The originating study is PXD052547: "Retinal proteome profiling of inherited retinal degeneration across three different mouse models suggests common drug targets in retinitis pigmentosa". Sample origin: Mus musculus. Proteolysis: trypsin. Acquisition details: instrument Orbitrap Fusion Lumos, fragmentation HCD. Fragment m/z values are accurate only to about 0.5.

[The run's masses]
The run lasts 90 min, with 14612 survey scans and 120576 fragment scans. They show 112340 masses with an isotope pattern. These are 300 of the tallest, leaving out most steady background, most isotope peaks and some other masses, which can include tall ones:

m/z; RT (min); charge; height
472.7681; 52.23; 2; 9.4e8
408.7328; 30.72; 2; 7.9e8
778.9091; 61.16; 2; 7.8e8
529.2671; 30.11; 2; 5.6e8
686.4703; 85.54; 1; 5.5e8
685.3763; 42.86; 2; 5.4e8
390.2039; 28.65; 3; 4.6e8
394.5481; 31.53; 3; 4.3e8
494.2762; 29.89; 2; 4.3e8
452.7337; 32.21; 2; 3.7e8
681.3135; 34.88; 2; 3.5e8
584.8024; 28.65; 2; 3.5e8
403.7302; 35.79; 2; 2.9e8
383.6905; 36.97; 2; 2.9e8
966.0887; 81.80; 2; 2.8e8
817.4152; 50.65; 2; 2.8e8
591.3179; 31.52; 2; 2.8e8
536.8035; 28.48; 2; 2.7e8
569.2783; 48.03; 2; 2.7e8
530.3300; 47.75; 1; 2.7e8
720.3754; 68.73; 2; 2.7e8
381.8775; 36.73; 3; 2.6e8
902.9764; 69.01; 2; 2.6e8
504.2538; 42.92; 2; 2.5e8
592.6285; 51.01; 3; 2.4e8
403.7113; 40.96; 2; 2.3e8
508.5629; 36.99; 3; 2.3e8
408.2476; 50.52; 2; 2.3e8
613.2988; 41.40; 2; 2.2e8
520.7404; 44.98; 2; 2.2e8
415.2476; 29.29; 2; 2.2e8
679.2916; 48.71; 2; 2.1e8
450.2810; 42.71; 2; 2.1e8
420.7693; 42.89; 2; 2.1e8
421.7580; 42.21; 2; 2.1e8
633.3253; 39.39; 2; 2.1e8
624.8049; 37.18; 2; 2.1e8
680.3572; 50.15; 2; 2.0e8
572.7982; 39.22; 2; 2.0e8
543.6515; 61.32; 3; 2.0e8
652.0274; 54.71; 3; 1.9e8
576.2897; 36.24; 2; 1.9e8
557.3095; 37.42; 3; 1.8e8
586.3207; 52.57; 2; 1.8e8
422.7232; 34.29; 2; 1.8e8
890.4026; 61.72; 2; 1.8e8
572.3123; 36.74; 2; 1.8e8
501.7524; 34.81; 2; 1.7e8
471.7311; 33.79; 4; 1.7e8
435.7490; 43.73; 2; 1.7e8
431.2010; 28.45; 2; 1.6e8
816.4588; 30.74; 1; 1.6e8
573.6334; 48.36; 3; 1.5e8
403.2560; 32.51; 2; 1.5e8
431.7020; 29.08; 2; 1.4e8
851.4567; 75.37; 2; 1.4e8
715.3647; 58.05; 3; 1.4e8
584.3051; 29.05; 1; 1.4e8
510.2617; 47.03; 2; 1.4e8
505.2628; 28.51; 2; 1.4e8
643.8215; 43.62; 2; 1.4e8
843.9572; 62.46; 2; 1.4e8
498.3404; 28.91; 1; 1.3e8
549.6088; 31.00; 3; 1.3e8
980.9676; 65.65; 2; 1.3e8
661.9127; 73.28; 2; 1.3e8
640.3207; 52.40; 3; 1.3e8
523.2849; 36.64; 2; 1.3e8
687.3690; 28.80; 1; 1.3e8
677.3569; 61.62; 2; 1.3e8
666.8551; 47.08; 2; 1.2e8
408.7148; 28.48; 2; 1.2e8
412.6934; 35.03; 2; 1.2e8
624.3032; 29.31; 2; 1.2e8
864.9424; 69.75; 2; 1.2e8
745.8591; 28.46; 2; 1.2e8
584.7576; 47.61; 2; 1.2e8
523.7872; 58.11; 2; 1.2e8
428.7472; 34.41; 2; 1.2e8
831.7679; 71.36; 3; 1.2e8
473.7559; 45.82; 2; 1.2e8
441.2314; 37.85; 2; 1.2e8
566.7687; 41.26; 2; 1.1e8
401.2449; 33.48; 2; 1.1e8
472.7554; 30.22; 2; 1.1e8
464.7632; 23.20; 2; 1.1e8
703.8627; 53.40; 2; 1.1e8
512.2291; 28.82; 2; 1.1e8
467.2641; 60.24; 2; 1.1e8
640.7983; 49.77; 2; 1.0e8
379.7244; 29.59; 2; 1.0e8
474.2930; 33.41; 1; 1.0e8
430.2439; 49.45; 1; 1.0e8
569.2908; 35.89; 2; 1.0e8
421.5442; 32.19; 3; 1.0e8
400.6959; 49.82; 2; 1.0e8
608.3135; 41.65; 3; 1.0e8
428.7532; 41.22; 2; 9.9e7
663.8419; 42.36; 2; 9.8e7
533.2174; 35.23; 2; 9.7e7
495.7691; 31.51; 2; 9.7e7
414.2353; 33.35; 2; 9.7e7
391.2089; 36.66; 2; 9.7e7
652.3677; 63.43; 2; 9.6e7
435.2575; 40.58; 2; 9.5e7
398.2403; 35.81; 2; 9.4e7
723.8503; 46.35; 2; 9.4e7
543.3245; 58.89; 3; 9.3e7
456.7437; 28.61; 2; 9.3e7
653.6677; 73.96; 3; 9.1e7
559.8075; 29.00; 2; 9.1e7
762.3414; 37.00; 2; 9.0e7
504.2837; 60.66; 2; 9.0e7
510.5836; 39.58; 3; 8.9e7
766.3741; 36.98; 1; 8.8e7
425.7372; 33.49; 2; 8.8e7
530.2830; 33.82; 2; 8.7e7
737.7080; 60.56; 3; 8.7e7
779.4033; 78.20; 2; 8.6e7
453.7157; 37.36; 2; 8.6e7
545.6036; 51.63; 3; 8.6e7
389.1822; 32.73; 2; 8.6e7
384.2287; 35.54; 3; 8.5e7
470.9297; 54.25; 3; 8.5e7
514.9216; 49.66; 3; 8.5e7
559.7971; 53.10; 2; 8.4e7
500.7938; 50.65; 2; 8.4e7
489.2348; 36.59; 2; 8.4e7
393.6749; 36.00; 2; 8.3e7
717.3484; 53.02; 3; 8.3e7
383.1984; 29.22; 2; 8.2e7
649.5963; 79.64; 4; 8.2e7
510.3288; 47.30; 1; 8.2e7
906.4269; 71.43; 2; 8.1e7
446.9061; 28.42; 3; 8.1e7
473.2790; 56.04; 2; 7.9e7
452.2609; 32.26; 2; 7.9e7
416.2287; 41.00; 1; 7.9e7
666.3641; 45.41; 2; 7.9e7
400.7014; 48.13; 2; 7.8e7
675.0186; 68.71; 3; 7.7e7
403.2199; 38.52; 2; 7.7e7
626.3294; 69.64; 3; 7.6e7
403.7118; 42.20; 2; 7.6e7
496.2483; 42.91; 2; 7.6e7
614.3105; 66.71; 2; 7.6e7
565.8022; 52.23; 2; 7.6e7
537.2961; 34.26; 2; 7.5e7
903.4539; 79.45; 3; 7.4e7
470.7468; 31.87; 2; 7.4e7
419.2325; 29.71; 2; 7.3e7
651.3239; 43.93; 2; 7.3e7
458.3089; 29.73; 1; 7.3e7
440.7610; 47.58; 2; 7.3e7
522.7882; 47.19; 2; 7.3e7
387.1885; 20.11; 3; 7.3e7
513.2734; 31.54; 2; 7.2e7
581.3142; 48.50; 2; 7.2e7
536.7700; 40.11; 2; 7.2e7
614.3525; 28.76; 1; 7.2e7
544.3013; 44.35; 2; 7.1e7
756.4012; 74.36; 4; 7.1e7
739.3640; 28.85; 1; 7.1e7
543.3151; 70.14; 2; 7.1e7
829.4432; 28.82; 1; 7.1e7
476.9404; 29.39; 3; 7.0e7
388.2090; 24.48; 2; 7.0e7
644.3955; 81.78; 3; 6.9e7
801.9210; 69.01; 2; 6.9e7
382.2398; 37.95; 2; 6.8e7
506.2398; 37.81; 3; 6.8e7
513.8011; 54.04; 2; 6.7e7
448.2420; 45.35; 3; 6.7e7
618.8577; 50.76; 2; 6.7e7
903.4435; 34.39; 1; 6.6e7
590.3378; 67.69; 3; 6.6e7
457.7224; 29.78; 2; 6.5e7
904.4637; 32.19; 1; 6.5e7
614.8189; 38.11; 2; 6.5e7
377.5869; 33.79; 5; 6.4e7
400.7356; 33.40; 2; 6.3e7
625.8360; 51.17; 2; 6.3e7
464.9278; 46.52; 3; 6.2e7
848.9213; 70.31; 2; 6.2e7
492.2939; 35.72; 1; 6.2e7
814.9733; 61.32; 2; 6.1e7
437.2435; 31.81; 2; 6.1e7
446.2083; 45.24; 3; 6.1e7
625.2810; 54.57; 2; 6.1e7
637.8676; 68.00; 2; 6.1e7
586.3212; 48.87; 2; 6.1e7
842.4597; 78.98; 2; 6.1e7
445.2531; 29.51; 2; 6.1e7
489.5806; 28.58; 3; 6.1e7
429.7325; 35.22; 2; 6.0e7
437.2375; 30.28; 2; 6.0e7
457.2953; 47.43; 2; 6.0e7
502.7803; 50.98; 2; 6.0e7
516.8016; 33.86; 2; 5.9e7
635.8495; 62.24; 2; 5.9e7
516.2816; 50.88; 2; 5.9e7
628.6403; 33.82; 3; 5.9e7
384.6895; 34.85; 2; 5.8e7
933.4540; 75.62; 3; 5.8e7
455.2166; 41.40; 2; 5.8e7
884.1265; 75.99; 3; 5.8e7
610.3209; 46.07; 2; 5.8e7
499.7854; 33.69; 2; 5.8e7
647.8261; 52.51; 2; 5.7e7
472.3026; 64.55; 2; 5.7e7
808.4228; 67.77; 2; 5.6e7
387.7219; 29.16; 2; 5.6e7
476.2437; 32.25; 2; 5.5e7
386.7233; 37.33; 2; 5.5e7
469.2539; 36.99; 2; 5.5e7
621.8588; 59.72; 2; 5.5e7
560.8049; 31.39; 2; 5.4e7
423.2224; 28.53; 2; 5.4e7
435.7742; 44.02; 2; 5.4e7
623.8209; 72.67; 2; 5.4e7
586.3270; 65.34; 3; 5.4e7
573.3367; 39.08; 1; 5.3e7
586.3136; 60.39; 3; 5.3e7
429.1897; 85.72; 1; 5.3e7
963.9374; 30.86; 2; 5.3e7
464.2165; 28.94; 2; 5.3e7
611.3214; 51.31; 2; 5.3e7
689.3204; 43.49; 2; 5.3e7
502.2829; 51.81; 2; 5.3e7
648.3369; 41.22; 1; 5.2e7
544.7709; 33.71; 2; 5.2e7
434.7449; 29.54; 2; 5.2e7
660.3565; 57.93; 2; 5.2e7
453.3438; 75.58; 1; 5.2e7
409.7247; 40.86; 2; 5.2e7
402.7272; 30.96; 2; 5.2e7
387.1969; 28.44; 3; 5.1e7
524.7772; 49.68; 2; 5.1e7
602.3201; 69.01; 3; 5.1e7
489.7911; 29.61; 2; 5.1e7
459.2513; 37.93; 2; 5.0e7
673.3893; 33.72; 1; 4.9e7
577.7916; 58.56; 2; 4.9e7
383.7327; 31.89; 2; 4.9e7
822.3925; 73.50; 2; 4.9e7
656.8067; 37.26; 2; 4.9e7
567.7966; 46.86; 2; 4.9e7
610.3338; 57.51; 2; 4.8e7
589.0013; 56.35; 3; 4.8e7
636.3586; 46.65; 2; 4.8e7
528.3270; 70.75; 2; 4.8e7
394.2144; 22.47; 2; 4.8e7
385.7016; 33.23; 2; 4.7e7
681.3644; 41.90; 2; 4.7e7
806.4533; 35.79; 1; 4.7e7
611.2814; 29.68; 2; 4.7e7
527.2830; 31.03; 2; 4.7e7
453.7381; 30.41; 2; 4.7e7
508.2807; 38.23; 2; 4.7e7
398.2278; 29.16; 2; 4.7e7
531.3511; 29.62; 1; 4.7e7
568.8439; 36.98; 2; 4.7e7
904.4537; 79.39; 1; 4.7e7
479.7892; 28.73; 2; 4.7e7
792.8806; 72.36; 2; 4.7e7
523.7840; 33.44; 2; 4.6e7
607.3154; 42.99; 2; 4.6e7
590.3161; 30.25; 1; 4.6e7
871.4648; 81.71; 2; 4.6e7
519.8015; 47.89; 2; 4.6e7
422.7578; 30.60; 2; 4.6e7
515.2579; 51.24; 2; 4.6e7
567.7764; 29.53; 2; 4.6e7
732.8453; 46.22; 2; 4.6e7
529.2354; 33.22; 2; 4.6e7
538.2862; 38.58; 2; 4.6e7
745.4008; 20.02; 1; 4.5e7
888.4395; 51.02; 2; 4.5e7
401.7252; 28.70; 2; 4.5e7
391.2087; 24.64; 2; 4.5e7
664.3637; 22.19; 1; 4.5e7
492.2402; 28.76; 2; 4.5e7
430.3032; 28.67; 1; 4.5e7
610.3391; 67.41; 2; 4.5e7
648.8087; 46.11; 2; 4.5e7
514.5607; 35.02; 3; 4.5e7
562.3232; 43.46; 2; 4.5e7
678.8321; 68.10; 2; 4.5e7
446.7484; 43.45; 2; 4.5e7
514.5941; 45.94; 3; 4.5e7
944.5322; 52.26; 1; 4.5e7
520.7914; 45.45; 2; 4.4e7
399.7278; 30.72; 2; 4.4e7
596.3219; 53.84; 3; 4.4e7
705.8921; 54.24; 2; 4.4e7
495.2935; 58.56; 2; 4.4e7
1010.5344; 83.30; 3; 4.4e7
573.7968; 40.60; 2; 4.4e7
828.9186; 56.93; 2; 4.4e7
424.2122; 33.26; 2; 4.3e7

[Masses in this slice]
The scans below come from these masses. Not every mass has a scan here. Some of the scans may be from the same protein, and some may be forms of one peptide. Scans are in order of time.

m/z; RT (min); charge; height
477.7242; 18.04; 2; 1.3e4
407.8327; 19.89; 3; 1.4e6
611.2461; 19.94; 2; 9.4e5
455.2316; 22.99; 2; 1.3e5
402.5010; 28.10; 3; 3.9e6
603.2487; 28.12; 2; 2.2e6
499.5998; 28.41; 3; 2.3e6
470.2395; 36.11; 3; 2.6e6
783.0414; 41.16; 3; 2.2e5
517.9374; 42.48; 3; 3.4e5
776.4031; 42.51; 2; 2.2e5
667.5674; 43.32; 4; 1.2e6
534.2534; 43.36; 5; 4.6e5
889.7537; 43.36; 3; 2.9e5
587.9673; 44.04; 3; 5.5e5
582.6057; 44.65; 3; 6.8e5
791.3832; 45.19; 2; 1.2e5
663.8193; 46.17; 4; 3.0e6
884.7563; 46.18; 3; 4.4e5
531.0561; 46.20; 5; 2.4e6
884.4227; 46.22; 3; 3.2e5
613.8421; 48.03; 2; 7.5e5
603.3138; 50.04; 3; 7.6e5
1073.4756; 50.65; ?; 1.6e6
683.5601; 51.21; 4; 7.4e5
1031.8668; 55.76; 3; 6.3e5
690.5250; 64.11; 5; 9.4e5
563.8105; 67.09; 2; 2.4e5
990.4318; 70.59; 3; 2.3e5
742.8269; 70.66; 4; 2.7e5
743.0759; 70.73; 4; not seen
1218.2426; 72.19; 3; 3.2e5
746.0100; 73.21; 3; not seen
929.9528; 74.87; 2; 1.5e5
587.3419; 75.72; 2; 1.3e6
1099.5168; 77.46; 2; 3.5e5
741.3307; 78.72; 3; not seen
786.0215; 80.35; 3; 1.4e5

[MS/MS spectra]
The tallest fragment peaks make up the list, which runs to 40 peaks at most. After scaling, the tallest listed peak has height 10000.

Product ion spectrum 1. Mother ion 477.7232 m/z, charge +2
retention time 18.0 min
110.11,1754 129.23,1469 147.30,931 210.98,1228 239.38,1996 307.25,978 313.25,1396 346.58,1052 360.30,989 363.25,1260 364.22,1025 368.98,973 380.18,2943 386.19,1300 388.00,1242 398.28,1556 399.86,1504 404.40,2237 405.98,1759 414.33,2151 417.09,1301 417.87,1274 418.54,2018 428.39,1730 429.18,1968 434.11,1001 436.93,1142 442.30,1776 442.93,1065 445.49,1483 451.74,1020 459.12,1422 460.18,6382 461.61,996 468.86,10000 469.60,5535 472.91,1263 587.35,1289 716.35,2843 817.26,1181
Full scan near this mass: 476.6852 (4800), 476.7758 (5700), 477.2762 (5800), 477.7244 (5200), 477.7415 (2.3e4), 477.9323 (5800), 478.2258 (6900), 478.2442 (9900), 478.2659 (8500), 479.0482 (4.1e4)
Sequences that fit: unassigned

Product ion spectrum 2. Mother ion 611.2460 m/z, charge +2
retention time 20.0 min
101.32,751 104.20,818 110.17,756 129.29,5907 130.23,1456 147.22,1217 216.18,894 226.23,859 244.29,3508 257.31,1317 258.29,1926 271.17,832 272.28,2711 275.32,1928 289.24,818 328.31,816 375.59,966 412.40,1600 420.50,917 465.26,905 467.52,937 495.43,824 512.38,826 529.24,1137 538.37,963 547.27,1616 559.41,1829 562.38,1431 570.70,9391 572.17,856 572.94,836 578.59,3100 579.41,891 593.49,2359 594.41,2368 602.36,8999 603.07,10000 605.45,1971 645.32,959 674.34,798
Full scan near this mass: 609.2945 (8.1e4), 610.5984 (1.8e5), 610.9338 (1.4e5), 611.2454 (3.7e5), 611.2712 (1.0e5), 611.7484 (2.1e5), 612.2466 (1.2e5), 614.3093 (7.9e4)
Sequences that fit: {"QC(cam)MQDM(ox)HQK": "very high, 99%"}
Protein: Phosducin (Pdc, Q9QW08)
Fragment ions:
* 147.22 = y1
* 275.32 = y2
* 412.40 = y3
* 559.41 = y4
* 674.34 = y5
* 467.52 = y7^2
* 289.24 = b2
* 129.29 = y1-18
* 257.31 = y2-18
* 258.29 = y2-17
* 271.17 = b2-18
* 272.28 = b2-17
* 645.32 = b5-18
* 101.32 = a1
* 538.37 = b8^2 or y8-18^2
* 602.36 = parent-18^2
* 104.20 = immonium M
* 110.17 = immonium H

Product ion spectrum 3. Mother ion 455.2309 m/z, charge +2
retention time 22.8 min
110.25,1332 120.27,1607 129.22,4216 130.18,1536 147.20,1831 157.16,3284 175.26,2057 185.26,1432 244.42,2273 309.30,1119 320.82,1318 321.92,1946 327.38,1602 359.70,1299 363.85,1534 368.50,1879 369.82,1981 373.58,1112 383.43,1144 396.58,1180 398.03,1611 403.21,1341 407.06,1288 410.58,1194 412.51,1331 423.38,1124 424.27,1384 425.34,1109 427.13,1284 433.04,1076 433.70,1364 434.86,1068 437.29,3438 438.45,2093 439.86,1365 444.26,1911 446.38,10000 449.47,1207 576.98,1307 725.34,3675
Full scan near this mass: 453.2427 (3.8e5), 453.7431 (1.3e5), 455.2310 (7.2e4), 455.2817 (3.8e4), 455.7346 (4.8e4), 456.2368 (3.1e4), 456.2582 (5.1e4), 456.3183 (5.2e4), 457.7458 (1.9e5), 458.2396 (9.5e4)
Sequences that fit: {"ALSETSSSK": "high, 90%"}
Protein: Potassium voltage-gated channel subfamily B member 1 (Kcnb1, Q03717)
Fragment ions:
* 147.20 = y1
* 725.34 = y7
* 185.26 = b2
* 129.22 = y1-18
* 157.16 = a2
* 446.38 = parent-18^2

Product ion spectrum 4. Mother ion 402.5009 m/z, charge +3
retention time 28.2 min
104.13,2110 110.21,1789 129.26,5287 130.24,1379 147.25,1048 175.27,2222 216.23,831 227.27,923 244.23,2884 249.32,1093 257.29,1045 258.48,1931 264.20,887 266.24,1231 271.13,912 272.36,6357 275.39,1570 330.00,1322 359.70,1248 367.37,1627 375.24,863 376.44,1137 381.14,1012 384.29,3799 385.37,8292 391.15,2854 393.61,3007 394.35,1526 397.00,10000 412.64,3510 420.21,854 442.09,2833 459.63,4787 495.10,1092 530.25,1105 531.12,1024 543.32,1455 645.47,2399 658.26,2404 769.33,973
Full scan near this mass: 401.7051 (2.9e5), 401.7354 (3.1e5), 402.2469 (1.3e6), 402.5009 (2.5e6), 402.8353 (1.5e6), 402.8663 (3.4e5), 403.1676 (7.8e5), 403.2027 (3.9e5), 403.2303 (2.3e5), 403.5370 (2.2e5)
Relative to scan 2, the neutral mass is about 16.00 Da lighter. Shared peaks include scan 2's y1, y2 and y3. Shifted by that mass, divided by the ion's charge: that scan's y4 to 543.32, y5 to 658.26, y7^2 to 459.63.
Sequences that fit: {"QC(cam)MQDMHQK": "very high, 99%"}
Protein: Phosducin (Pdc, Q9QW08)
Fragment ions:
* 147.25 = y1
* 275.39 = y2
* 412.64 = y3
* 543.32 = y4
* 272.36 = y4^2
* 658.26 = y5
* 330.00 = y5^2
* 393.61 = y6^2
* 459.63 = y7^2
* 420.21 = b3
* 129.26 = y1-18
* 271.13 = b2-18
* 104.13 = immonium M
* 110.21 = immonium H

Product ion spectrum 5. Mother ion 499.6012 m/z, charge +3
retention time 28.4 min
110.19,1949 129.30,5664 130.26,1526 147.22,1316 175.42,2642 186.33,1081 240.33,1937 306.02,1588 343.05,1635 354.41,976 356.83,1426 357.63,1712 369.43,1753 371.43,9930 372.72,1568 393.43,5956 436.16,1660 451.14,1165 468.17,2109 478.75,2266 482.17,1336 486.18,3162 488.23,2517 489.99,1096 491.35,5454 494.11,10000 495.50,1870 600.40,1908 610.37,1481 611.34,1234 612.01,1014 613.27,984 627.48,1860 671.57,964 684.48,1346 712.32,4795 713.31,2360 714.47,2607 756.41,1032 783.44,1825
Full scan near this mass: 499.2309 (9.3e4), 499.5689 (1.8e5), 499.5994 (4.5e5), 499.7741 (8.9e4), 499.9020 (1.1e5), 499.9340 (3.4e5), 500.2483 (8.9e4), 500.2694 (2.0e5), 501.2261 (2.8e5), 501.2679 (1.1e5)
Sequences that fit: {"AEREPEASQKPVR": "very high, 99%"}
Protein: Protein 4.1 (Epb41, P48193)
Fragment ions:
* 175.42 = y1
* 371.43 = y3
* 186.33 = y3^2
* 627.48 = y5
* 714.47 = y6
* 393.43 = y7^2
* 486.18 = b4
* 712.32 = b6
* 356.83 = b6^2
* 783.44 = b7
* 610.37 = y5-17
* 713.31 = b6 iso1

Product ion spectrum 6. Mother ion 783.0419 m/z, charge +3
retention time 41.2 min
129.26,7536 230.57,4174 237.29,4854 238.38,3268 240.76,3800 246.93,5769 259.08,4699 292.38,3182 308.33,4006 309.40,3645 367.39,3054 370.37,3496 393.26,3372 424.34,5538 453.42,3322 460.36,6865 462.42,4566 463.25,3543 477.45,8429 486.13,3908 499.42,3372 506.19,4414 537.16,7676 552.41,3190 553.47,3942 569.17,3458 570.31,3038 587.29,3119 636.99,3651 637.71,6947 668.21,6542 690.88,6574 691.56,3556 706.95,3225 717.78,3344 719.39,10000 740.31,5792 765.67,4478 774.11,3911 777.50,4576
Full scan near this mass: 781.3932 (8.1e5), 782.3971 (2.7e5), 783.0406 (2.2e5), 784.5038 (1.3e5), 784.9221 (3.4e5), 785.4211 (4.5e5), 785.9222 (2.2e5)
Sequences that fit: {"QEEEAAQQGPAVVSPASDYKDK": "high, 90%"}
Protein: Sperm-associated antigen 7 (Spag7, Q7TNE3)
Fragment ions:
* 553.47 = y4
* 668.21 = y5
* 717.78 = y14^2
* 587.29 = b5

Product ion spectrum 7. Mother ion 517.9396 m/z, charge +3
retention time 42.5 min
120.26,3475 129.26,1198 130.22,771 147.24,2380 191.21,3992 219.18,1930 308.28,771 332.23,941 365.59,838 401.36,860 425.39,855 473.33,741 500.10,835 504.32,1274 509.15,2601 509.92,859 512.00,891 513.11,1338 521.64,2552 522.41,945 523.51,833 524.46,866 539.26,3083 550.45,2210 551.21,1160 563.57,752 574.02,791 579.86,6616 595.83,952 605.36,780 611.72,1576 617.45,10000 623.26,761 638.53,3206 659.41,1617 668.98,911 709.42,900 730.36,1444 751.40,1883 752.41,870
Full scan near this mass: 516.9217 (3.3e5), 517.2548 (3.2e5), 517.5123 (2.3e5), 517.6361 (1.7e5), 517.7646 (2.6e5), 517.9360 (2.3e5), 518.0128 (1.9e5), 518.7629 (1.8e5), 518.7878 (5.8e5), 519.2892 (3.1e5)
Sequences that fit: {"KC(cam)LEQAALVNYSR": "very high, 99%"}
Protein: Calcium-dependent secretion activator 1 (Cadps, Q80TJ1)
Fragment ions:
* 539.26 = y4
* 638.53 = y5
* 751.40 = y6
* 659.41 = b5
* 730.36 = b6
* 365.59 = b6^2
* 401.36 = b7^2
* 623.26 = y11-18^2
* 752.41 = y6 iso1

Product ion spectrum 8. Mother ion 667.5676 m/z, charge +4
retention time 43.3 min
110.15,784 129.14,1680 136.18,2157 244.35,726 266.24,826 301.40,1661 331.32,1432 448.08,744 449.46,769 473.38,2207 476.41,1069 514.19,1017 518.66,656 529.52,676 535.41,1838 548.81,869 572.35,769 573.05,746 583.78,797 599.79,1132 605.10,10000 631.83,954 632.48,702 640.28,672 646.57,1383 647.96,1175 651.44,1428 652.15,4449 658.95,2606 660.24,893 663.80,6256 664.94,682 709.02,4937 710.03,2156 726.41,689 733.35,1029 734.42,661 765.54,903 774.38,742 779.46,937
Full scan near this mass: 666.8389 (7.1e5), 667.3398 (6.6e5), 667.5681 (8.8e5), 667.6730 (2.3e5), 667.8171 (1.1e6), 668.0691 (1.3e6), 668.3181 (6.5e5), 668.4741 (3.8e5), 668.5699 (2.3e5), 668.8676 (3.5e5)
Sequences that fit: {"KM(ox)SIQEYELIHQDKEDESC(cam)LR": "high, 90%"}
Protein: Phosducin (Pdc, Q9QW08)
Fragment ions:
* 535.41 = y4
* 779.46 = y6
* 709.02 = y11^2
* 473.38 = y11^3
* 765.54 = y12^2
* 476.41 = b4
* 733.35 = b6
* 110.15 = immonium H
* 136.18 = immonium Y

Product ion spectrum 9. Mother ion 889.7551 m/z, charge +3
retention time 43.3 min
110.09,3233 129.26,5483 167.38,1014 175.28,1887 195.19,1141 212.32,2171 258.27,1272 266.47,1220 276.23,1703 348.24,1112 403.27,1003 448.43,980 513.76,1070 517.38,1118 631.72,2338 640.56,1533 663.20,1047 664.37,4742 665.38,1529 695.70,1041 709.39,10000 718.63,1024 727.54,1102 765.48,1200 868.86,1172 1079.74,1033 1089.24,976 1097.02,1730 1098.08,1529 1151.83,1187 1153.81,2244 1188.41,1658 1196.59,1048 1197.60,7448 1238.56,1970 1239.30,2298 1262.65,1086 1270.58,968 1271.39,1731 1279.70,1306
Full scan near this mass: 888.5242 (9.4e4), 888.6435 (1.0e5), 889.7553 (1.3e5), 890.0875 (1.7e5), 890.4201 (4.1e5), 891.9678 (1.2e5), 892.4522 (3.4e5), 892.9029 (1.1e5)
Sequences that fit: {"KM(ox)SIQEYELIHQDKEDESC(cam)LR": "high, 90%"}
Protein: Phosducin (Pdc, Q9QW08)
Fragment ions:
* 175.28 = y1
* 448.43 = y3
* 664.37 = y5
* 1279.70 = y10
* 640.56 = y10^2
* 765.48 = y12^2
* 1196.59 = y19^2
* 276.23 = b2
* 517.38 = y4-18
* 1262.65 = y10-17
* 258.27 = b2-18
* 110.09 = immonium H
* 665.38 = y5 iso1

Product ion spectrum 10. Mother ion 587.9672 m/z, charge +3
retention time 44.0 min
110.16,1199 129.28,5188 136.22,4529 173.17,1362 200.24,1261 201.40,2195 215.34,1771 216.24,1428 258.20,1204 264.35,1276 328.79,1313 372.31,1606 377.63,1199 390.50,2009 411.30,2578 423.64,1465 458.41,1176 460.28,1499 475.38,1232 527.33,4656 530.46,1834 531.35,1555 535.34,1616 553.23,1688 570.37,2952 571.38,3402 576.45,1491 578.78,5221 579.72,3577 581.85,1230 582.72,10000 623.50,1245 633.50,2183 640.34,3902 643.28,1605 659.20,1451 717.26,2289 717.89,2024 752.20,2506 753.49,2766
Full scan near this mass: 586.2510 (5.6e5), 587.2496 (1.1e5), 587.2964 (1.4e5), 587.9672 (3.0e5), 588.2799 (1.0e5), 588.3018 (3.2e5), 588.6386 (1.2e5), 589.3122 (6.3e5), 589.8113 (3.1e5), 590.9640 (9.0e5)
Sequences that fit: {"KMSIQEYELIHQDK": "very high, 99%"}
Protein: Phosducin (Pdc, Q9QW08)
Fragment ions:
* 527.33 = y4
* 264.35 = y4^2
* 640.34 = y5
* 753.49 = y6
* 752.20 = y12^2
* 460.28 = b4
* 717.26 = b6
* 578.78 = y9-18^2
* 570.37 = b5-18
* 110.16 = immonium H
* 136.22 = immonium Y

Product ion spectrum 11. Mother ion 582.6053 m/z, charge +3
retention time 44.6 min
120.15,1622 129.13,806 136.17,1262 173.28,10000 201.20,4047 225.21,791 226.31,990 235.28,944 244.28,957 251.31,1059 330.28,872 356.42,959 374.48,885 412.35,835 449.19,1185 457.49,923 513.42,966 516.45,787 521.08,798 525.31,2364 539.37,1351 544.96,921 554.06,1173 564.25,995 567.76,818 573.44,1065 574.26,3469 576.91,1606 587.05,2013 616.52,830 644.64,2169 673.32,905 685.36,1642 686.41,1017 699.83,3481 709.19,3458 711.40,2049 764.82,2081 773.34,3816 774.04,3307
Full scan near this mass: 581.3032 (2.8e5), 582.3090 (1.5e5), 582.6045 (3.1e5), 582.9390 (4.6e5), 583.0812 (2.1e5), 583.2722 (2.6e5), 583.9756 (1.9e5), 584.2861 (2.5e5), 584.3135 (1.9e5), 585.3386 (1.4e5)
Sequences that fit: {"SLEEDFEGQATHTGPK": "very high, 99%"}
Protein: Phosducin (Pdc, Q9QW08)
Fragment ions:
* 244.28 = y2
* 539.37 = y5
* 711.40 = y7
* 356.42 = y7^2
* 513.42 = y10^2
* 587.05 = y11^2
* 644.64 = y12^2
* 709.19 = y13^2
* 773.34 = y14^2
* 201.20 = b2
* 330.28 = b3
* 574.26 = b5
* 129.13 = y1-18
* 521.08 = y5-18
* 544.96 = b10-18^2
* 173.28 = a2
* 554.06 = b10^2 or y15^3
* 576.91 = parent-18^3
* 120.15 = immonium F

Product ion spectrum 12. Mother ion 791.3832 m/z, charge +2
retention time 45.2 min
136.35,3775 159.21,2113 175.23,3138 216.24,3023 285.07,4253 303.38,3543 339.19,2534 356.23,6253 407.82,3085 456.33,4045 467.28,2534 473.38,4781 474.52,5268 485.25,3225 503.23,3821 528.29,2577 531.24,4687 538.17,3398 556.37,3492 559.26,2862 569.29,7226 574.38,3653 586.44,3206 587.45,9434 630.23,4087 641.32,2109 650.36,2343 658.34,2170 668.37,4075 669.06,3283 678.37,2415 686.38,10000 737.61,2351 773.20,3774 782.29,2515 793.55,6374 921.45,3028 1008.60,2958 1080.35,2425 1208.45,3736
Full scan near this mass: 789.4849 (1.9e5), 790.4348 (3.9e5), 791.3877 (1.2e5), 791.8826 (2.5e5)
Sequences that fit: {"TGGSAEASGAYVNLER": "very high, 99%"}
Protein: Leucine-rich repeat, immunoglobulin-like domain and transmembrane domain-containing protein 1 (Lrit1, Q8K099)
Fragment ions:
* 175.23 = y1
* 531.24 = y4
* 630.23 = y5
* 793.55 = y6
* 921.45 = y8
* 1008.60 = y9
* 1208.45 = y11
* 159.21 = b2
* 216.24 = b3
* 303.38 = b4
* 503.23 = b6
* 574.38 = b7
* 285.07 = b4-18
* 356.23 = b5-18
* 485.25 = b6-18
* 556.37 = b7-18
* 782.29 = parent-18^2
* 136.35 = immonium Y

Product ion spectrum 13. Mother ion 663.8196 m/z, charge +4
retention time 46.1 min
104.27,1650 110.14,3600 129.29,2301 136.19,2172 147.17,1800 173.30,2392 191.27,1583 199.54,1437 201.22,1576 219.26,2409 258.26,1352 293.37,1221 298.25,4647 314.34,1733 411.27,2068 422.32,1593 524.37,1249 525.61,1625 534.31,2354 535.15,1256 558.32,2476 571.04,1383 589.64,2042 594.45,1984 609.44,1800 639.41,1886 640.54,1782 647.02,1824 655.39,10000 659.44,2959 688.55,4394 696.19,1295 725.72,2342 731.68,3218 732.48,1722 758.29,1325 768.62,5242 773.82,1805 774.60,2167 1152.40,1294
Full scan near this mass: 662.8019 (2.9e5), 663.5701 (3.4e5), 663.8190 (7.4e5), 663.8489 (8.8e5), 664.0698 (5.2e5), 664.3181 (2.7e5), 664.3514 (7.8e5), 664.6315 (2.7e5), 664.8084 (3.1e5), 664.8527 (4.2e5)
Sequences that fit: {"MSIQEYELIHQDKEDESC(cam)LRK at M+1": "moderate, 75%"}
Protein: Phosducin (Pdc, Q9QW08), if the peptide is right
Fragment ions:
* 147.17 = y1
* 688.55 = y16^3
* 731.68 = y17^3
* 219.26 = b2
* 589.64 = b5
* 129.29 = y1-18
* 201.22 = b2-18
* 314.34 = b3-18
* 191.27 = a2
* 659.44 = parent-18^4
* 104.27 = immonium M
* 110.14 = immonium H
* 136.19 = immonium Y

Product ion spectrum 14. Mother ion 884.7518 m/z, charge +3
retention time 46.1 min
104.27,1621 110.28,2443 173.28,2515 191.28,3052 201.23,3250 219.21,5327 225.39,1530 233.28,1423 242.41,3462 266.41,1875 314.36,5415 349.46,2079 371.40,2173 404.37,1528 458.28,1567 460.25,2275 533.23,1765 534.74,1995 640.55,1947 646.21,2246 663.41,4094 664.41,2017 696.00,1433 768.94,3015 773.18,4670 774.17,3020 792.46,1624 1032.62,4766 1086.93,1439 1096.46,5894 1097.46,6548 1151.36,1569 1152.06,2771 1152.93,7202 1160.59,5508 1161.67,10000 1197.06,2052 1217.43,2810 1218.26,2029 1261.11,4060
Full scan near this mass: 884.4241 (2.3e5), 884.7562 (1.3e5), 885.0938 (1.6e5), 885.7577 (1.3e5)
Sequences that fit: {"MSIQEYELIHQ(deam)DKEDESC(cam)LRK": "moderate, 65%", "MSIQEYELIHQDKEDESC(cam)LRK at M+1": "very low, 15%"}
Deamidation and a 13C precursor both add about 1 Da.
Protein: Phosducin (Pdc, Q9QW08), if the peptide is right
Fragment ions, taking the likeliest candidate:
* 663.41 = y5
* 792.46 = y6
* 640.55 = y10^2
* 773.18 = y12^2
* 1032.62 = y16^2
* 1097.46 = y17^2
* 1217.43 = y19^2
* 1261.11 = y20^2
* 219.21 = b2
* 460.25 = b4
* 696.00 = y11-18^2
* 1152.06 = y18-18^2
* 191.28 = a2
* 664.41 = y5 iso1

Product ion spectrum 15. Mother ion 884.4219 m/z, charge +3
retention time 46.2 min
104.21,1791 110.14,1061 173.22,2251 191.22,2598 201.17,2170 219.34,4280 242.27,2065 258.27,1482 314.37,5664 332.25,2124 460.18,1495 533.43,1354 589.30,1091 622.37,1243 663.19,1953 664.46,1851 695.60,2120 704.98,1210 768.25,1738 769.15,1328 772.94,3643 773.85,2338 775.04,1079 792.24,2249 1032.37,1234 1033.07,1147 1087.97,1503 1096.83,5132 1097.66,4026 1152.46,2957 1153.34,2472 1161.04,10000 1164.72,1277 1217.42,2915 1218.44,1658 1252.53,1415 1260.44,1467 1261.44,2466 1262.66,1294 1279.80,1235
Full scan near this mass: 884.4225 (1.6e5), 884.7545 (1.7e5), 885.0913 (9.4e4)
Sequences that fit: {"MSIQEYELIHQDKEDESC(cam)LRK": "very high, 99%"}
Protein: Phosducin (Pdc, Q9QW08)
Fragment ions:
* 663.19 = y5
* 792.24 = y6
* 1164.72 = y9
* 1279.80 = y10
* 772.94 = y12^2
* 1032.37 = y16^2
* 1096.83 = y17^2
* 1161.04 = y18^2
* 1217.42 = y19^2
* 1260.44 = y20^2
* 219.34 = b2
* 460.18 = b4
* 589.30 = b5
* 201.17 = b2-18
* 332.25 = b3 or y5^2
* 110.14 = immonium H

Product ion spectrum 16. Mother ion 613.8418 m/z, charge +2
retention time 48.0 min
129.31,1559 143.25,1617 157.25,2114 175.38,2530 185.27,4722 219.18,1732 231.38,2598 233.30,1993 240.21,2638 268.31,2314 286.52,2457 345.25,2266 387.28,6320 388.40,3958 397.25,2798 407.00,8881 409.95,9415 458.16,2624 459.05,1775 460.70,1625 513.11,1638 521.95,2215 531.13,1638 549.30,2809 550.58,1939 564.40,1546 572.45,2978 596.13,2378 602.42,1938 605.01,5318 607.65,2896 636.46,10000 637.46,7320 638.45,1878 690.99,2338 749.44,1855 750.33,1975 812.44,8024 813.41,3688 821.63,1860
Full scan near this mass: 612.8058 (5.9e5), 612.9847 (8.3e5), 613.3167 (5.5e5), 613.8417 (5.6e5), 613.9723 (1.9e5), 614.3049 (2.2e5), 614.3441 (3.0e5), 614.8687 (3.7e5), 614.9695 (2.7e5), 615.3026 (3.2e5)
Sequences that fit: {"LATEPLEQAVR": "very high, 99%"}
Protein: Cysteine--tRNA ligase, cytoplasmic (Cars1, Q9ER72)
Fragment ions:
* 175.38 = y1
* 345.25 = y3
* 602.42 = y5
* 812.44 = y7
* 407.00 = y7^2
* 521.95 = y9^2
* 185.27 = b2
* 286.52 = b3
* 268.31 = b3-18
* 397.25 = b4-18
* 387.28 = a4
* 157.25 = a2 or y1-18
* 605.01 = parent-18^2
* 813.41 = y7 iso1

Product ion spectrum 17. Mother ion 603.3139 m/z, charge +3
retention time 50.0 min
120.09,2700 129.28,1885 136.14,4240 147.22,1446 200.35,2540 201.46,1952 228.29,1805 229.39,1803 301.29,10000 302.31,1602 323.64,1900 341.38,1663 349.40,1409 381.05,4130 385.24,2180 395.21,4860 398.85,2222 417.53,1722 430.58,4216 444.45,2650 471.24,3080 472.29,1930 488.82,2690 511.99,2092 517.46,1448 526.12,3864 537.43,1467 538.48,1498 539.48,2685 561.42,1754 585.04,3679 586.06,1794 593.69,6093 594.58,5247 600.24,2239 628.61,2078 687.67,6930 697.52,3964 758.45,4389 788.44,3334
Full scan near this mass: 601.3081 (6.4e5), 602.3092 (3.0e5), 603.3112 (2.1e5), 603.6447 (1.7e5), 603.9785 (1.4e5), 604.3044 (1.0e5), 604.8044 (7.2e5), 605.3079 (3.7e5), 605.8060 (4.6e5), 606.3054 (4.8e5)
Sequences that fit: {"FLRPNC(cam)VYASEGLPGK": "very high, 99%"}
Protein: Potassium voltage-gated channel subfamily B member 1 (Kcnb1, Q03717)
Fragment ions:
* 147.22 = y1
* 301.29 = y3
* 471.24 = y5
* 600.24 = y6
* 758.45 = y8
* 788.44 = b6
* 444.45 = b7^2
* 526.12 = b8^2
* 561.42 = b9^2
* 687.67 = y7 or y13-18^2
* 120.09 = immonium F
* 136.14 = immonium Y

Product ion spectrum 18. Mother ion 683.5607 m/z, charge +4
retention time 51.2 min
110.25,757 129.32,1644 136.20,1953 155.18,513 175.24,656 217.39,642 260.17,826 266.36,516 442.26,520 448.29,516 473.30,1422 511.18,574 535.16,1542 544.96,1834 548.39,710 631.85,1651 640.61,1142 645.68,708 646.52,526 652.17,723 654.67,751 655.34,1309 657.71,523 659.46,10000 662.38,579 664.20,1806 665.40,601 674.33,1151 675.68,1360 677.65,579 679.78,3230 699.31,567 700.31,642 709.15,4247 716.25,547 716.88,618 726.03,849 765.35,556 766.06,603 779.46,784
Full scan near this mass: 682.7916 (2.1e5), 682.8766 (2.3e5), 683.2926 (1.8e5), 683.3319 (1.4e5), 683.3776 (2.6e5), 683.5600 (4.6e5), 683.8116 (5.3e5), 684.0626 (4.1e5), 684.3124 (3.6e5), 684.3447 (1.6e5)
Compared with scan 9, this peptide measures about 63.97 Da heavier. The peaks in common include scan 9's y1, y3, y5, y10^2 and y12^2.
Sequences that fit: {"KMS(ph)IQEYELIHQDKEDESC(cam)LR": "moderate, 65%", "KMSIQEY(ph)ELIHQDKEDESC(cam)LR": "very low, 25%"}
Same sequence; the site is what is uncertain.
Protein: Phosducin (Pdc, Q9QW08)
Fragment ions, taking the likeliest candidate:
* 175.24 = y1
* 448.29 = y3
* 535.16 = y4
* 664.20 = y5
* 640.61 = y10^2
* 709.15 = y11^2
* 473.30 = y11^3
* 765.35 = y12^2
* 260.17 = b2
* 442.26 = b4-98
* 699.31 = b6-98
* 659.46 = parent-98^4
* 110.25 = immonium H
* 136.20 = immonium Y

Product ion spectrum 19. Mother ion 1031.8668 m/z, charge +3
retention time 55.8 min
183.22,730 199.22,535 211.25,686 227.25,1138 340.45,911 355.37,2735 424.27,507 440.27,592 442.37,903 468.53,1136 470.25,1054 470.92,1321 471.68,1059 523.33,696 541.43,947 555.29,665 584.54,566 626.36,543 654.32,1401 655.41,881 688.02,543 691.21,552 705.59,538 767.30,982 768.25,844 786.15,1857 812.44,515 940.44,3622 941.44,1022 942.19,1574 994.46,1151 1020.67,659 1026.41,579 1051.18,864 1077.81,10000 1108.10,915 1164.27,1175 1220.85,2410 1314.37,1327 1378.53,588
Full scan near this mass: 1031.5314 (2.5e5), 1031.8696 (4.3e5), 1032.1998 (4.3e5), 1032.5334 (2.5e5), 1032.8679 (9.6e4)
Sequences that fit: {"IPEQSVLLLHAC(cam)AHN(deam)PTGVDPRPEQWK": "very low, 30%", "IPEQSVLLLHAC(cam)AHNPTGVDPRPEQWK at M+1": "very low, 5%"}
Protein: Aspartate aminotransferase, mitochondrial (Got2, P05202), if the peptide is right
Fragment ions, taking the likeliest candidate:
* 940.44 = y7
* 470.92 = y7^2
* 705.59 = y12^2
* 1051.18 = y18^2
* 1164.27 = y20^2
* 1220.85 = y21^2
* 994.46 = y26^3
* 211.25 = b2
* 555.29 = b5
* 654.32 = b6
* 767.30 = b7
* 942.19 = b17^2
* 1077.81 = b20^2
* 183.22 = a2
* 440.27 = a4
* 626.36 = a6
* 941.44 = y7 iso1

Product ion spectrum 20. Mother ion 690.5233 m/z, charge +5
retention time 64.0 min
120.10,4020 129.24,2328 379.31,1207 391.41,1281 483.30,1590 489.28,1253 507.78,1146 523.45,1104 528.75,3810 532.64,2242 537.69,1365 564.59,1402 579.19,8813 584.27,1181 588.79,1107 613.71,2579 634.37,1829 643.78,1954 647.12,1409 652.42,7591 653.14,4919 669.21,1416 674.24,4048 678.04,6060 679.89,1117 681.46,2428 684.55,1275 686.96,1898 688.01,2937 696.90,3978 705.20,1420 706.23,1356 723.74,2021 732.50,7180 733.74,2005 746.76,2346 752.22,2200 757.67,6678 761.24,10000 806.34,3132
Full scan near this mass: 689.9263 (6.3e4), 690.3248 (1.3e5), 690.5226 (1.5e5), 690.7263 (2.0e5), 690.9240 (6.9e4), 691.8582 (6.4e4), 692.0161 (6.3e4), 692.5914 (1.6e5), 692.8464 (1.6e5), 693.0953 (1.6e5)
Sequences that fit: {"EGSSHNWQHITDQIGM(ox)FC(cam)FTGLKPEQVER at M+1": "very low, 30%", "EGSSHN(deam)WQHITDQIGM(ox)FC(cam)FTGLKPEQVER": "very low, 20%", "EGSSHNWQHITDQ(deam)IGM(ox)FC(cam)FTGLKPEQVER": "very low, 15%", "EGSSHNWQ(deam)HITDQIGM(ox)FC(cam)FTGLKPEQVER": "very low, 10%"}
Protein: Aspartate aminotransferase, mitochondrial (Got2, P05202), if the peptide is right
Fragment ions, taking the likeliest candidate:
* 757.67 = y6
* 379.31 = y6^2
* 652.42 = y11^2
* 732.50 = y12^2
* 588.79 = b10^2
* 696.90 = b12^2
* 761.24 = b13^2
* 564.59 = b15^3
* 584.27 = a6
* 686.96 = parent-18^5
* 120.10 = immonium F

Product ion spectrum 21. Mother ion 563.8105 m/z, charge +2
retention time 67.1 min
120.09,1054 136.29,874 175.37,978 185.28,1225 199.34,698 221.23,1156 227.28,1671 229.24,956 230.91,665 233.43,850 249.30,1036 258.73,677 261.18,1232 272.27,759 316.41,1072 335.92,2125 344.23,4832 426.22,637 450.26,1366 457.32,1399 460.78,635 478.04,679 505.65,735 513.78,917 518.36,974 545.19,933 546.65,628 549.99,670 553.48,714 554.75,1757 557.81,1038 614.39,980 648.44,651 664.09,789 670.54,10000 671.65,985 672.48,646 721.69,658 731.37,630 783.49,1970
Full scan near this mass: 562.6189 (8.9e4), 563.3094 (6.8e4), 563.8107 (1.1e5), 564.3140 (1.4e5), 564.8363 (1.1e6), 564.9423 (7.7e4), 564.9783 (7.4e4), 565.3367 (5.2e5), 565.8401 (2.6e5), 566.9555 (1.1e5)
Sequences that fit: {"DDILPELGVR": "moderate, 75%"}
Protein: Cysteine--tRNA ligase, cytoplasmic (Cars1, Q9ER72), if the peptide is right
Fragment ions:
* 175.37 = y1
* 670.54 = y6
* 335.92 = y6^2
* 783.49 = y7
* 344.23 = b3
* 457.32 = b4
* 316.41 = a3
* 554.75 = parent-18^2
* 671.65 = y6 iso1

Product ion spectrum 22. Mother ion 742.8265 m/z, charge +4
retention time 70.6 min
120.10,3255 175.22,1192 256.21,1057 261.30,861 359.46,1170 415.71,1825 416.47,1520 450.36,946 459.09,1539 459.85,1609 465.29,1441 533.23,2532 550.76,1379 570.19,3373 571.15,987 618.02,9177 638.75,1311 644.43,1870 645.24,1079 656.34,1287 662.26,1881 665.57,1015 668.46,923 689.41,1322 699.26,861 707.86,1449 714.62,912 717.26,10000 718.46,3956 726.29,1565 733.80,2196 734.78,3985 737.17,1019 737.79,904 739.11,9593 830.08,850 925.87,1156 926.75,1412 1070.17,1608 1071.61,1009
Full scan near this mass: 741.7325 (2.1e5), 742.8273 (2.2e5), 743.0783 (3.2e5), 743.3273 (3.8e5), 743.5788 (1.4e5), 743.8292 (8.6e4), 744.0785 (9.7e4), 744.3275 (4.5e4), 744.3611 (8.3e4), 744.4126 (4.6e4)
Sequences that fit: {"HGMDEFISSNPC(cam)NFDHASLFEMVQR": "high, 90%"}
Protein: Calcium-dependent secretion activator 1 (Cadps, Q80TJ1)
Fragment ions:
* 175.22 = y1
* 533.23 = y4
* 662.26 = y5
* 925.87 = y15^2
* 618.02 = y15^3
* 1070.17 = y18^2
* 570.19 = b5
* 717.26 = b6
* 359.46 = b6^2
* 415.71 = b7^2
* 459.09 = b8^2
* 699.26 = b6-18
* 1071.61 = b19-18^2
* 120.10 = immonium F
* 571.15 = b5 iso1
* 718.46 = b6 iso1

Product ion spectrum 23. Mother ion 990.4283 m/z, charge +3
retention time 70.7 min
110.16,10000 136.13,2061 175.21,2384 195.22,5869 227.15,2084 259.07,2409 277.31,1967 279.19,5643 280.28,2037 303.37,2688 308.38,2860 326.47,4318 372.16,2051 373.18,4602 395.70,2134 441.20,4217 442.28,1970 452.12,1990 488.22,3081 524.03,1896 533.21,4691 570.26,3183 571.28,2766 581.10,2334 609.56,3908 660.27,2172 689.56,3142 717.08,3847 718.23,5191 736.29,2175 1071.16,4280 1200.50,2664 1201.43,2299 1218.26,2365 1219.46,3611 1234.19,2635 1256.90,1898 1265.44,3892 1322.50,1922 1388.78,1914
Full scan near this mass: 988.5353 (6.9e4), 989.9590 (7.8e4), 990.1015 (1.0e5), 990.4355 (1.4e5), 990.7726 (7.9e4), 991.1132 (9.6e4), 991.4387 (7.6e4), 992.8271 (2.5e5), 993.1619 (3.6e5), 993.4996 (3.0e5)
Sequences that fit: {"HGMDEFISSNPC(cam)N(deam)FDHASLFEMVQR": "very low, 25%", "HGMDEFISSN(deam)PC(cam)NFDHASLFEMVQR": "very low, 20%"}
Same sequence; the site is what is uncertain.
Protein: Calcium-dependent secretion activator 1 (Cadps, Q80TJ1), if the peptide is right
Fragment ions, taking the likeliest candidate:
* 175.21 = y1
* 303.37 = y2
* 533.21 = y4
* 609.56 = y10^2
* 1265.44 = y21^2
* 1322.50 = y22^2
* 195.22 = b2
* 441.20 = b4
* 570.26 = b5
* 1219.46 = b21^2
* 1200.50 = y20^2 or y10-17
* 110.16 = immonium H

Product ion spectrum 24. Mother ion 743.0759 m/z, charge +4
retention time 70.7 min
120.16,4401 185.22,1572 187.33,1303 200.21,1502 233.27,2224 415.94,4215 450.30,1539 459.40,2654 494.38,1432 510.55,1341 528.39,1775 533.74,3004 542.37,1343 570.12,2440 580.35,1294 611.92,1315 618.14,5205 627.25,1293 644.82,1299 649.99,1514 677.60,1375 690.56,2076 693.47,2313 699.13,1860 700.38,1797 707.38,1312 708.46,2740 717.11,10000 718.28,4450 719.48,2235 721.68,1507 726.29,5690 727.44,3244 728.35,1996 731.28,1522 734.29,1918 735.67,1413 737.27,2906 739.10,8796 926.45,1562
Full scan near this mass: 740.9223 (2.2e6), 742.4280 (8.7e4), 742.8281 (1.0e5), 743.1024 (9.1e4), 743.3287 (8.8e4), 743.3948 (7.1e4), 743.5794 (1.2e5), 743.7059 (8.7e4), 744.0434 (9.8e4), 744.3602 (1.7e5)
Sequences that fit: not identified

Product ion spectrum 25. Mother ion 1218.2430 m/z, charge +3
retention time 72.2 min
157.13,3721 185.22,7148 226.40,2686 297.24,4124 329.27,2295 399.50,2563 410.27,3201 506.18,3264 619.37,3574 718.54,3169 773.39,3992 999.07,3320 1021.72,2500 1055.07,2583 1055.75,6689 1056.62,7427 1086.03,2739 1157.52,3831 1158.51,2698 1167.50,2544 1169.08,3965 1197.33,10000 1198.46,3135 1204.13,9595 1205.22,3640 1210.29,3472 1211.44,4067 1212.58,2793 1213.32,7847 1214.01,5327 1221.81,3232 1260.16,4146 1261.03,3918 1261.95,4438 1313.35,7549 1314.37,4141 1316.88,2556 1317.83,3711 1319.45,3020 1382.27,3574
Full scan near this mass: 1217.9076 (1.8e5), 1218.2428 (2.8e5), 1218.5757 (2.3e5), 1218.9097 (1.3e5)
Sequences that fit: {"AIVDC(cam)GFEHPSEVQHEC(cam)IPQAILGMDVLC(cam)QAK at M+1": "low, 55%", "AIVDC(cam)GFEHPSEVQ(deam)HEC(cam)IPQAILGMDVLC(cam)QAK": "very low, 15%", "AIVDC(cam)GFEHPSEVQHEC(cam)IPQ(deam)AILGMDVLC(cam)QAK": "very low, 15%"}
Protein: Spliceosome RNA helicase Ddx39b (Ddx39b, Q9Z1N5) (or a close relative), if the peptide is right
Fragment ions, taking the likeliest candidate:
* 506.18 = y4
* 619.37 = y5
* 718.54 = y6
* 1021.72 = y9
* 185.22 = b2
* 399.50 = b4
* 1055.07 = b18^2
* 1167.50 = b20^2
* 329.27 = y3-17
* 157.13 = a2

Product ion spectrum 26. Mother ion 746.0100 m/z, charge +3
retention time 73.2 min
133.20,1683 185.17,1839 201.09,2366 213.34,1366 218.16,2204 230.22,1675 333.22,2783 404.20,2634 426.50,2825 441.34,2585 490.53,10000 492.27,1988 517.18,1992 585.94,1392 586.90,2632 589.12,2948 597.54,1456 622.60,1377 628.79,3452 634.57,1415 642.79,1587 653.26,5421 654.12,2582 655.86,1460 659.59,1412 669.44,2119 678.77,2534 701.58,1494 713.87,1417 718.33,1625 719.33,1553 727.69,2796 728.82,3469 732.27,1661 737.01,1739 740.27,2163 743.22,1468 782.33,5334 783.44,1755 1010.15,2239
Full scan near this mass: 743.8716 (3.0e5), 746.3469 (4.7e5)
Sequences that fit: unknown

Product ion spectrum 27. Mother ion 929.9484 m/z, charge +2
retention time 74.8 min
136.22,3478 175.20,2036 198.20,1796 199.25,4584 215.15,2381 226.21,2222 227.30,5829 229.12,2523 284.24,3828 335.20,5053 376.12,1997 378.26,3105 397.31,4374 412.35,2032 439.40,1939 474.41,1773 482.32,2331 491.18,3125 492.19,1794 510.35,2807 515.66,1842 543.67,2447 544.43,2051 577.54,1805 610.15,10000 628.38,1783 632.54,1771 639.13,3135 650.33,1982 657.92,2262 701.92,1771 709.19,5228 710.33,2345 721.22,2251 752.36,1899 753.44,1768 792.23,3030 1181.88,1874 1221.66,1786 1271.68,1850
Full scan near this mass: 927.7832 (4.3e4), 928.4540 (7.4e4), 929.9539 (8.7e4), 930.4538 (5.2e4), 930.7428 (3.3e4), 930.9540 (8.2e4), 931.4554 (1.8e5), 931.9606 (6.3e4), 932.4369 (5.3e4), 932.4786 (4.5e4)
Sequences that fit: {"LILGLQDNPWVC(cam)DC(cam)R": "very high, 99%"}
Protein: Leucine-rich repeat, immunoglobulin-like domain and transmembrane domain-containing protein 1 (Lrit1, Q8K099)
Fragment ions:
* 175.20 = y1
* 335.20 = y2
* 610.15 = y4
* 709.19 = y5
* 227.30 = b2
* 397.31 = b4
* 510.35 = b5
* 199.25 = a2
* 482.32 = a5
* 1221.66 = y9 or a11
* 710.33 = y5 iso1

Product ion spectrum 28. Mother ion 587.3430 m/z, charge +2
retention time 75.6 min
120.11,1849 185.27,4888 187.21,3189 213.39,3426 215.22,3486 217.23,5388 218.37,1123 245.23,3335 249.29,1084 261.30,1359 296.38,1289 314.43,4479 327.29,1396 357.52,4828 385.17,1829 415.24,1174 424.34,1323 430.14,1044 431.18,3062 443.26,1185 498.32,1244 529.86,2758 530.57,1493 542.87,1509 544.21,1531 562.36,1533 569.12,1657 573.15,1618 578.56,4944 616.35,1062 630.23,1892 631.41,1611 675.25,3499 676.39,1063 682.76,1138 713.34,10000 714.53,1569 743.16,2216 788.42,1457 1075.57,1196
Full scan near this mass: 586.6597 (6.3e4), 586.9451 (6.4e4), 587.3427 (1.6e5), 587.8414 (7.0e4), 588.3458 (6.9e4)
Sequences that fit: {"LVTFPWAALR": "high, 90%", "DVVAIIMAVNK at M+1": "very low, 5%"}
More than one peptide fits the precursor and some of the fragments.
Protein: Leucine-rich repeat, immunoglobulin-like domain and transmembrane domain-containing protein 1 (Lrit1, Q8K099)
Fragment ions, taking the likeliest candidate:
* 616.35 = y5
* 713.34 = y6
* 357.52 = y6^2
* 431.18 = y7^2
* 213.39 = b2
* 314.43 = b3
* 296.38 = b3-18
* 443.26 = b4-18
* 185.27 = a2
* 578.56 = parent-18^2
* 120.11 = immonium F
* 714.53 = y6 iso1

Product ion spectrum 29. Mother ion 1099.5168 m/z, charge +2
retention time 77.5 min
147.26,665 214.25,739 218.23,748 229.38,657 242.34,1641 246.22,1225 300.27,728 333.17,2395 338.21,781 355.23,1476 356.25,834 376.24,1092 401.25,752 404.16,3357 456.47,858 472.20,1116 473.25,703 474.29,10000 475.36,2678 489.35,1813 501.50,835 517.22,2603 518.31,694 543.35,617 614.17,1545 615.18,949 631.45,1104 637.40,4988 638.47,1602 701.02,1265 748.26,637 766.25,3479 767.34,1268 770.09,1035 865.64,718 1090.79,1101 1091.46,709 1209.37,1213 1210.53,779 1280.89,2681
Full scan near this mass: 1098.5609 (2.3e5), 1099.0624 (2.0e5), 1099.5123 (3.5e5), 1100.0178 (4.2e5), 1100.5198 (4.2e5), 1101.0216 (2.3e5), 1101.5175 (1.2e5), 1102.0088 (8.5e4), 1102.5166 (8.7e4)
Sequences that fit: {"GC(cam)DALNSSLAC(cam)LAVEYPMVK": "very high, 99%"}
Protein: Phosducin (Pdc, Q9QW08)
Fragment ions:
* 147.26 = y1
* 246.22 = y2
* 474.29 = y4
* 637.40 = y5
* 766.25 = y6
* 865.64 = y7
* 218.23 = b2
* 333.17 = b3
* 404.16 = b4
* 517.22 = b5
* 631.45 = b6
* 748.26 = y6-18
* 614.17 = b6-17
* 376.24 = a4
* 489.35 = a5
* 1090.79 = parent-18^2
* 475.36 = y4 iso1
* 518.31 = b5 iso1
* 638.47 = y5 iso1
* 767.34 = y6 iso1

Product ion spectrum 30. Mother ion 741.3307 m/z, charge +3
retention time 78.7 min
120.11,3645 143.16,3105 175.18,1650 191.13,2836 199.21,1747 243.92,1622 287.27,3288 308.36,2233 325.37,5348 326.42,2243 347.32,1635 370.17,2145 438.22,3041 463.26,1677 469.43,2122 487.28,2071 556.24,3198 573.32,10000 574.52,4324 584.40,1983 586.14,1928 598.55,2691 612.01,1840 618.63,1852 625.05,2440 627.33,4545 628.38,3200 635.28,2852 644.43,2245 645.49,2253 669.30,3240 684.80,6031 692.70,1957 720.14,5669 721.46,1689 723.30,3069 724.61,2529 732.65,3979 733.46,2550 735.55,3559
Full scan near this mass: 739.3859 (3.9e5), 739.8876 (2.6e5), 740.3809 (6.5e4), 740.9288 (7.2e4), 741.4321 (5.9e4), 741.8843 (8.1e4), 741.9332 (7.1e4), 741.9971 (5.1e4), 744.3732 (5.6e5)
Sequences that fit: {"SMSSIDSFISC(cam)ATDFPEATR": "high, 90%"}
Protein: Potassium voltage-gated channel subfamily B member 1 (Kcnb1, Q03717)
Fragment ions:
* 175.18 = y1
* 347.32 = y3
* 573.32 = y5
* 287.27 = y5^2
* 720.14 = y6
* 584.40 = y10^2
* 684.80 = y12^2
* 191.13 = a2
* 735.55 = parent-18^3
* 120.11 = immonium F

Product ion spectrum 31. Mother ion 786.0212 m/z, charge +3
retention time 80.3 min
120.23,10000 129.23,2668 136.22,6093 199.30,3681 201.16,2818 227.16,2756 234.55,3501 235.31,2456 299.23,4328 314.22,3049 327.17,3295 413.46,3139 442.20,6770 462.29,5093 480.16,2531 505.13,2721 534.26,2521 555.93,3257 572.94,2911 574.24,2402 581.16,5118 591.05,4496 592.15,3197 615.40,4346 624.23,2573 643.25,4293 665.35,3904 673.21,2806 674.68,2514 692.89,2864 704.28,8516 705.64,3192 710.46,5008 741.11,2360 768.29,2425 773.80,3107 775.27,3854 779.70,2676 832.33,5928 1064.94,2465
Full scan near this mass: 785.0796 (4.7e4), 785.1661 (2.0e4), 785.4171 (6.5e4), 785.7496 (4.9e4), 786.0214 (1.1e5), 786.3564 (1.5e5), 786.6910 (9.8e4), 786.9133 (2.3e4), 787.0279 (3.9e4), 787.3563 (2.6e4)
Sequences that fit: {"YYDPK(carb)TC(cam)GFDFSGALEDISK": "moderate, 80%"}
Protein: Aspartate aminotransferase, mitochondrial (Got2, P05202), if the peptide is right
Fragment ions:
* 462.29 = y4
* 704.28 = y6
* 775.27 = y7
* 832.33 = y8
* 534.26 = y10^2
* 773.80 = y14^2
* 327.17 = b2
* 442.20 = b3
* 129.23 = y1-18
* 574.24 = y5-17
* 299.23 = a2
* 591.05 = y5 or y11^2
* 710.46 = b5 or b11-18^2
* 120.23 = immonium F
* 136.22 = immonium Y

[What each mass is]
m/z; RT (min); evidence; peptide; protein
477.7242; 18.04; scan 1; unknown; -
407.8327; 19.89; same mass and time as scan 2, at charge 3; QC(cam)MQDM(ox)HQK; Pdc
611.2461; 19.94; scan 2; QC(cam)MQDM(ox)HQK; Pdc
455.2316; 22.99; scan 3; ALSETSSSK; Kcnb1
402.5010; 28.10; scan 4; QC(cam)MQDMHQK; Pdc
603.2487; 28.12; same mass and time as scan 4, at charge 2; QC(cam)MQDMHQK; Pdc
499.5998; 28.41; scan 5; AEREPEASQKPVR; Epb41
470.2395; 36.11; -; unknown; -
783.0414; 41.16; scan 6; QEEEAAQQGPAVVSPASDYKDK; Spag7
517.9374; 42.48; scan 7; KC(cam)LEQAALVNYSR; Cadps
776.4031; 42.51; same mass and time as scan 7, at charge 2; KC(cam)LEQAALVNYSR; Cadps
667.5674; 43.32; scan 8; KM(ox)SIQEYELIHQDKEDESC(cam)LR; Pdc
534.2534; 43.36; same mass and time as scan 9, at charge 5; KM(ox)SIQEYELIHQDKEDESC(cam)LR; Pdc
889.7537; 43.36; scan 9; KM(ox)SIQEYELIHQDKEDESC(cam)LR; Pdc
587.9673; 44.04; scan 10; KMSIQEYELIHQDK; Pdc
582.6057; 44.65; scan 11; SLEEDFEGQATHTGPK; Pdc
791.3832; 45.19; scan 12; TGGSAEASGAYVNLER; Lrit1
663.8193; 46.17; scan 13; MSIQEYELIHQDKEDESC(cam)LRK at M+1 (uncertain); Pdc, if the peptide is right
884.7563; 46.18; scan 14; MSIQEYELIHQ(deam)DKEDESC(cam)LRK (uncertain); Pdc, if the peptide is right
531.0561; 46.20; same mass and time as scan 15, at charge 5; MSIQEYELIHQDKEDESC(cam)LRK; Pdc
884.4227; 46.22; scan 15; MSIQEYELIHQDKEDESC(cam)LRK; Pdc
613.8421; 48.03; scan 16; LATEPLEQAVR; Cars1
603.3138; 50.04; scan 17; FLRPNC(cam)VYASEGLPGK; Kcnb1
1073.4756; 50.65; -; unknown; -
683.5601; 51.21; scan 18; KMS(ph)IQEYELIHQDKEDESC(cam)LR (site uncertain); Pdc
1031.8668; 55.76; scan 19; IPEQSVLLLHAC(cam)AHN(deam)PTGVDPRPEQWK (only a guess); Got2, if the peptide is right
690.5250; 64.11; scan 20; EGSSHNWQHITDQIGM(ox)FC(cam)FTGLKPEQVER at M+1 (only a guess); Got2, if the peptide is right
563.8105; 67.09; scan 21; DDILPELGVR (uncertain); Cars1, if the peptide is right
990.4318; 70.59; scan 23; HGMDEFISSNPC(cam)N(deam)FDHASLFEMVQR (only a guess); Cadps, if the peptide is right
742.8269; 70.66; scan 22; HGMDEFISSNPC(cam)NFDHASLFEMVQR; Cadps
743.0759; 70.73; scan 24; unknown; -
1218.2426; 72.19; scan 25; AIVDC(cam)GFEHPSEVQHEC(cam)IPQAILGMDVLC(cam)QAK at M+1 (uncertain); Ddx39b (or a close relative), if the peptide is right
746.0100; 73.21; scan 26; unknown; -
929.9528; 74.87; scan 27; LILGLQDNPWVC(cam)DC(cam)R; Lrit1
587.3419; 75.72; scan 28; LVTFPWAALR; Lrit1
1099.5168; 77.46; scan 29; GC(cam)DALNSSLAC(cam)LAVEYPMVK; Pdc
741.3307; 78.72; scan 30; SMSSIDSFISC(cam)ATDFPEATR; Kcnb1
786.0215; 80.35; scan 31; YYDPK(carb)TC(cam)GFDFSGALEDISK (uncertain); Got2, if the peptide is right

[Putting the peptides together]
- Scans 2, 4, 8, 9, 10, 11, 15, 18 and 29: 6 peptides of Phosducin (Pdc, Q9QW08). These scans cover residues 8-23, 69-90, 94-102 and 145-164 of its 244 residues. Scans 13 and 14 may belong here too.
- Scans 3, 17 and 30: 3 peptides of Potassium voltage-gated channel subfamily B member 1 (Kcnb1, Q03717). These scans cover residues 494-502, 584-603 and 807-822 of its 857 residues.
- Scans 7 and 22: 2 peptides of Calcium-dependent secretion activator 1 (Cadps, Q80TJ1). These scans cover residues 665-689 and 842-854 of its 1355 residues. Scan 23 may belong here too.
- Scans 12, 27 and 28: 3 peptides of Leucine-rich repeat, immunoglobulin-like domain and transmembrane domain-containing protein 1 (Lrit1, Q8K099). These scans cover residues 119-128, 194-208 and 562-577 of its 624 residues.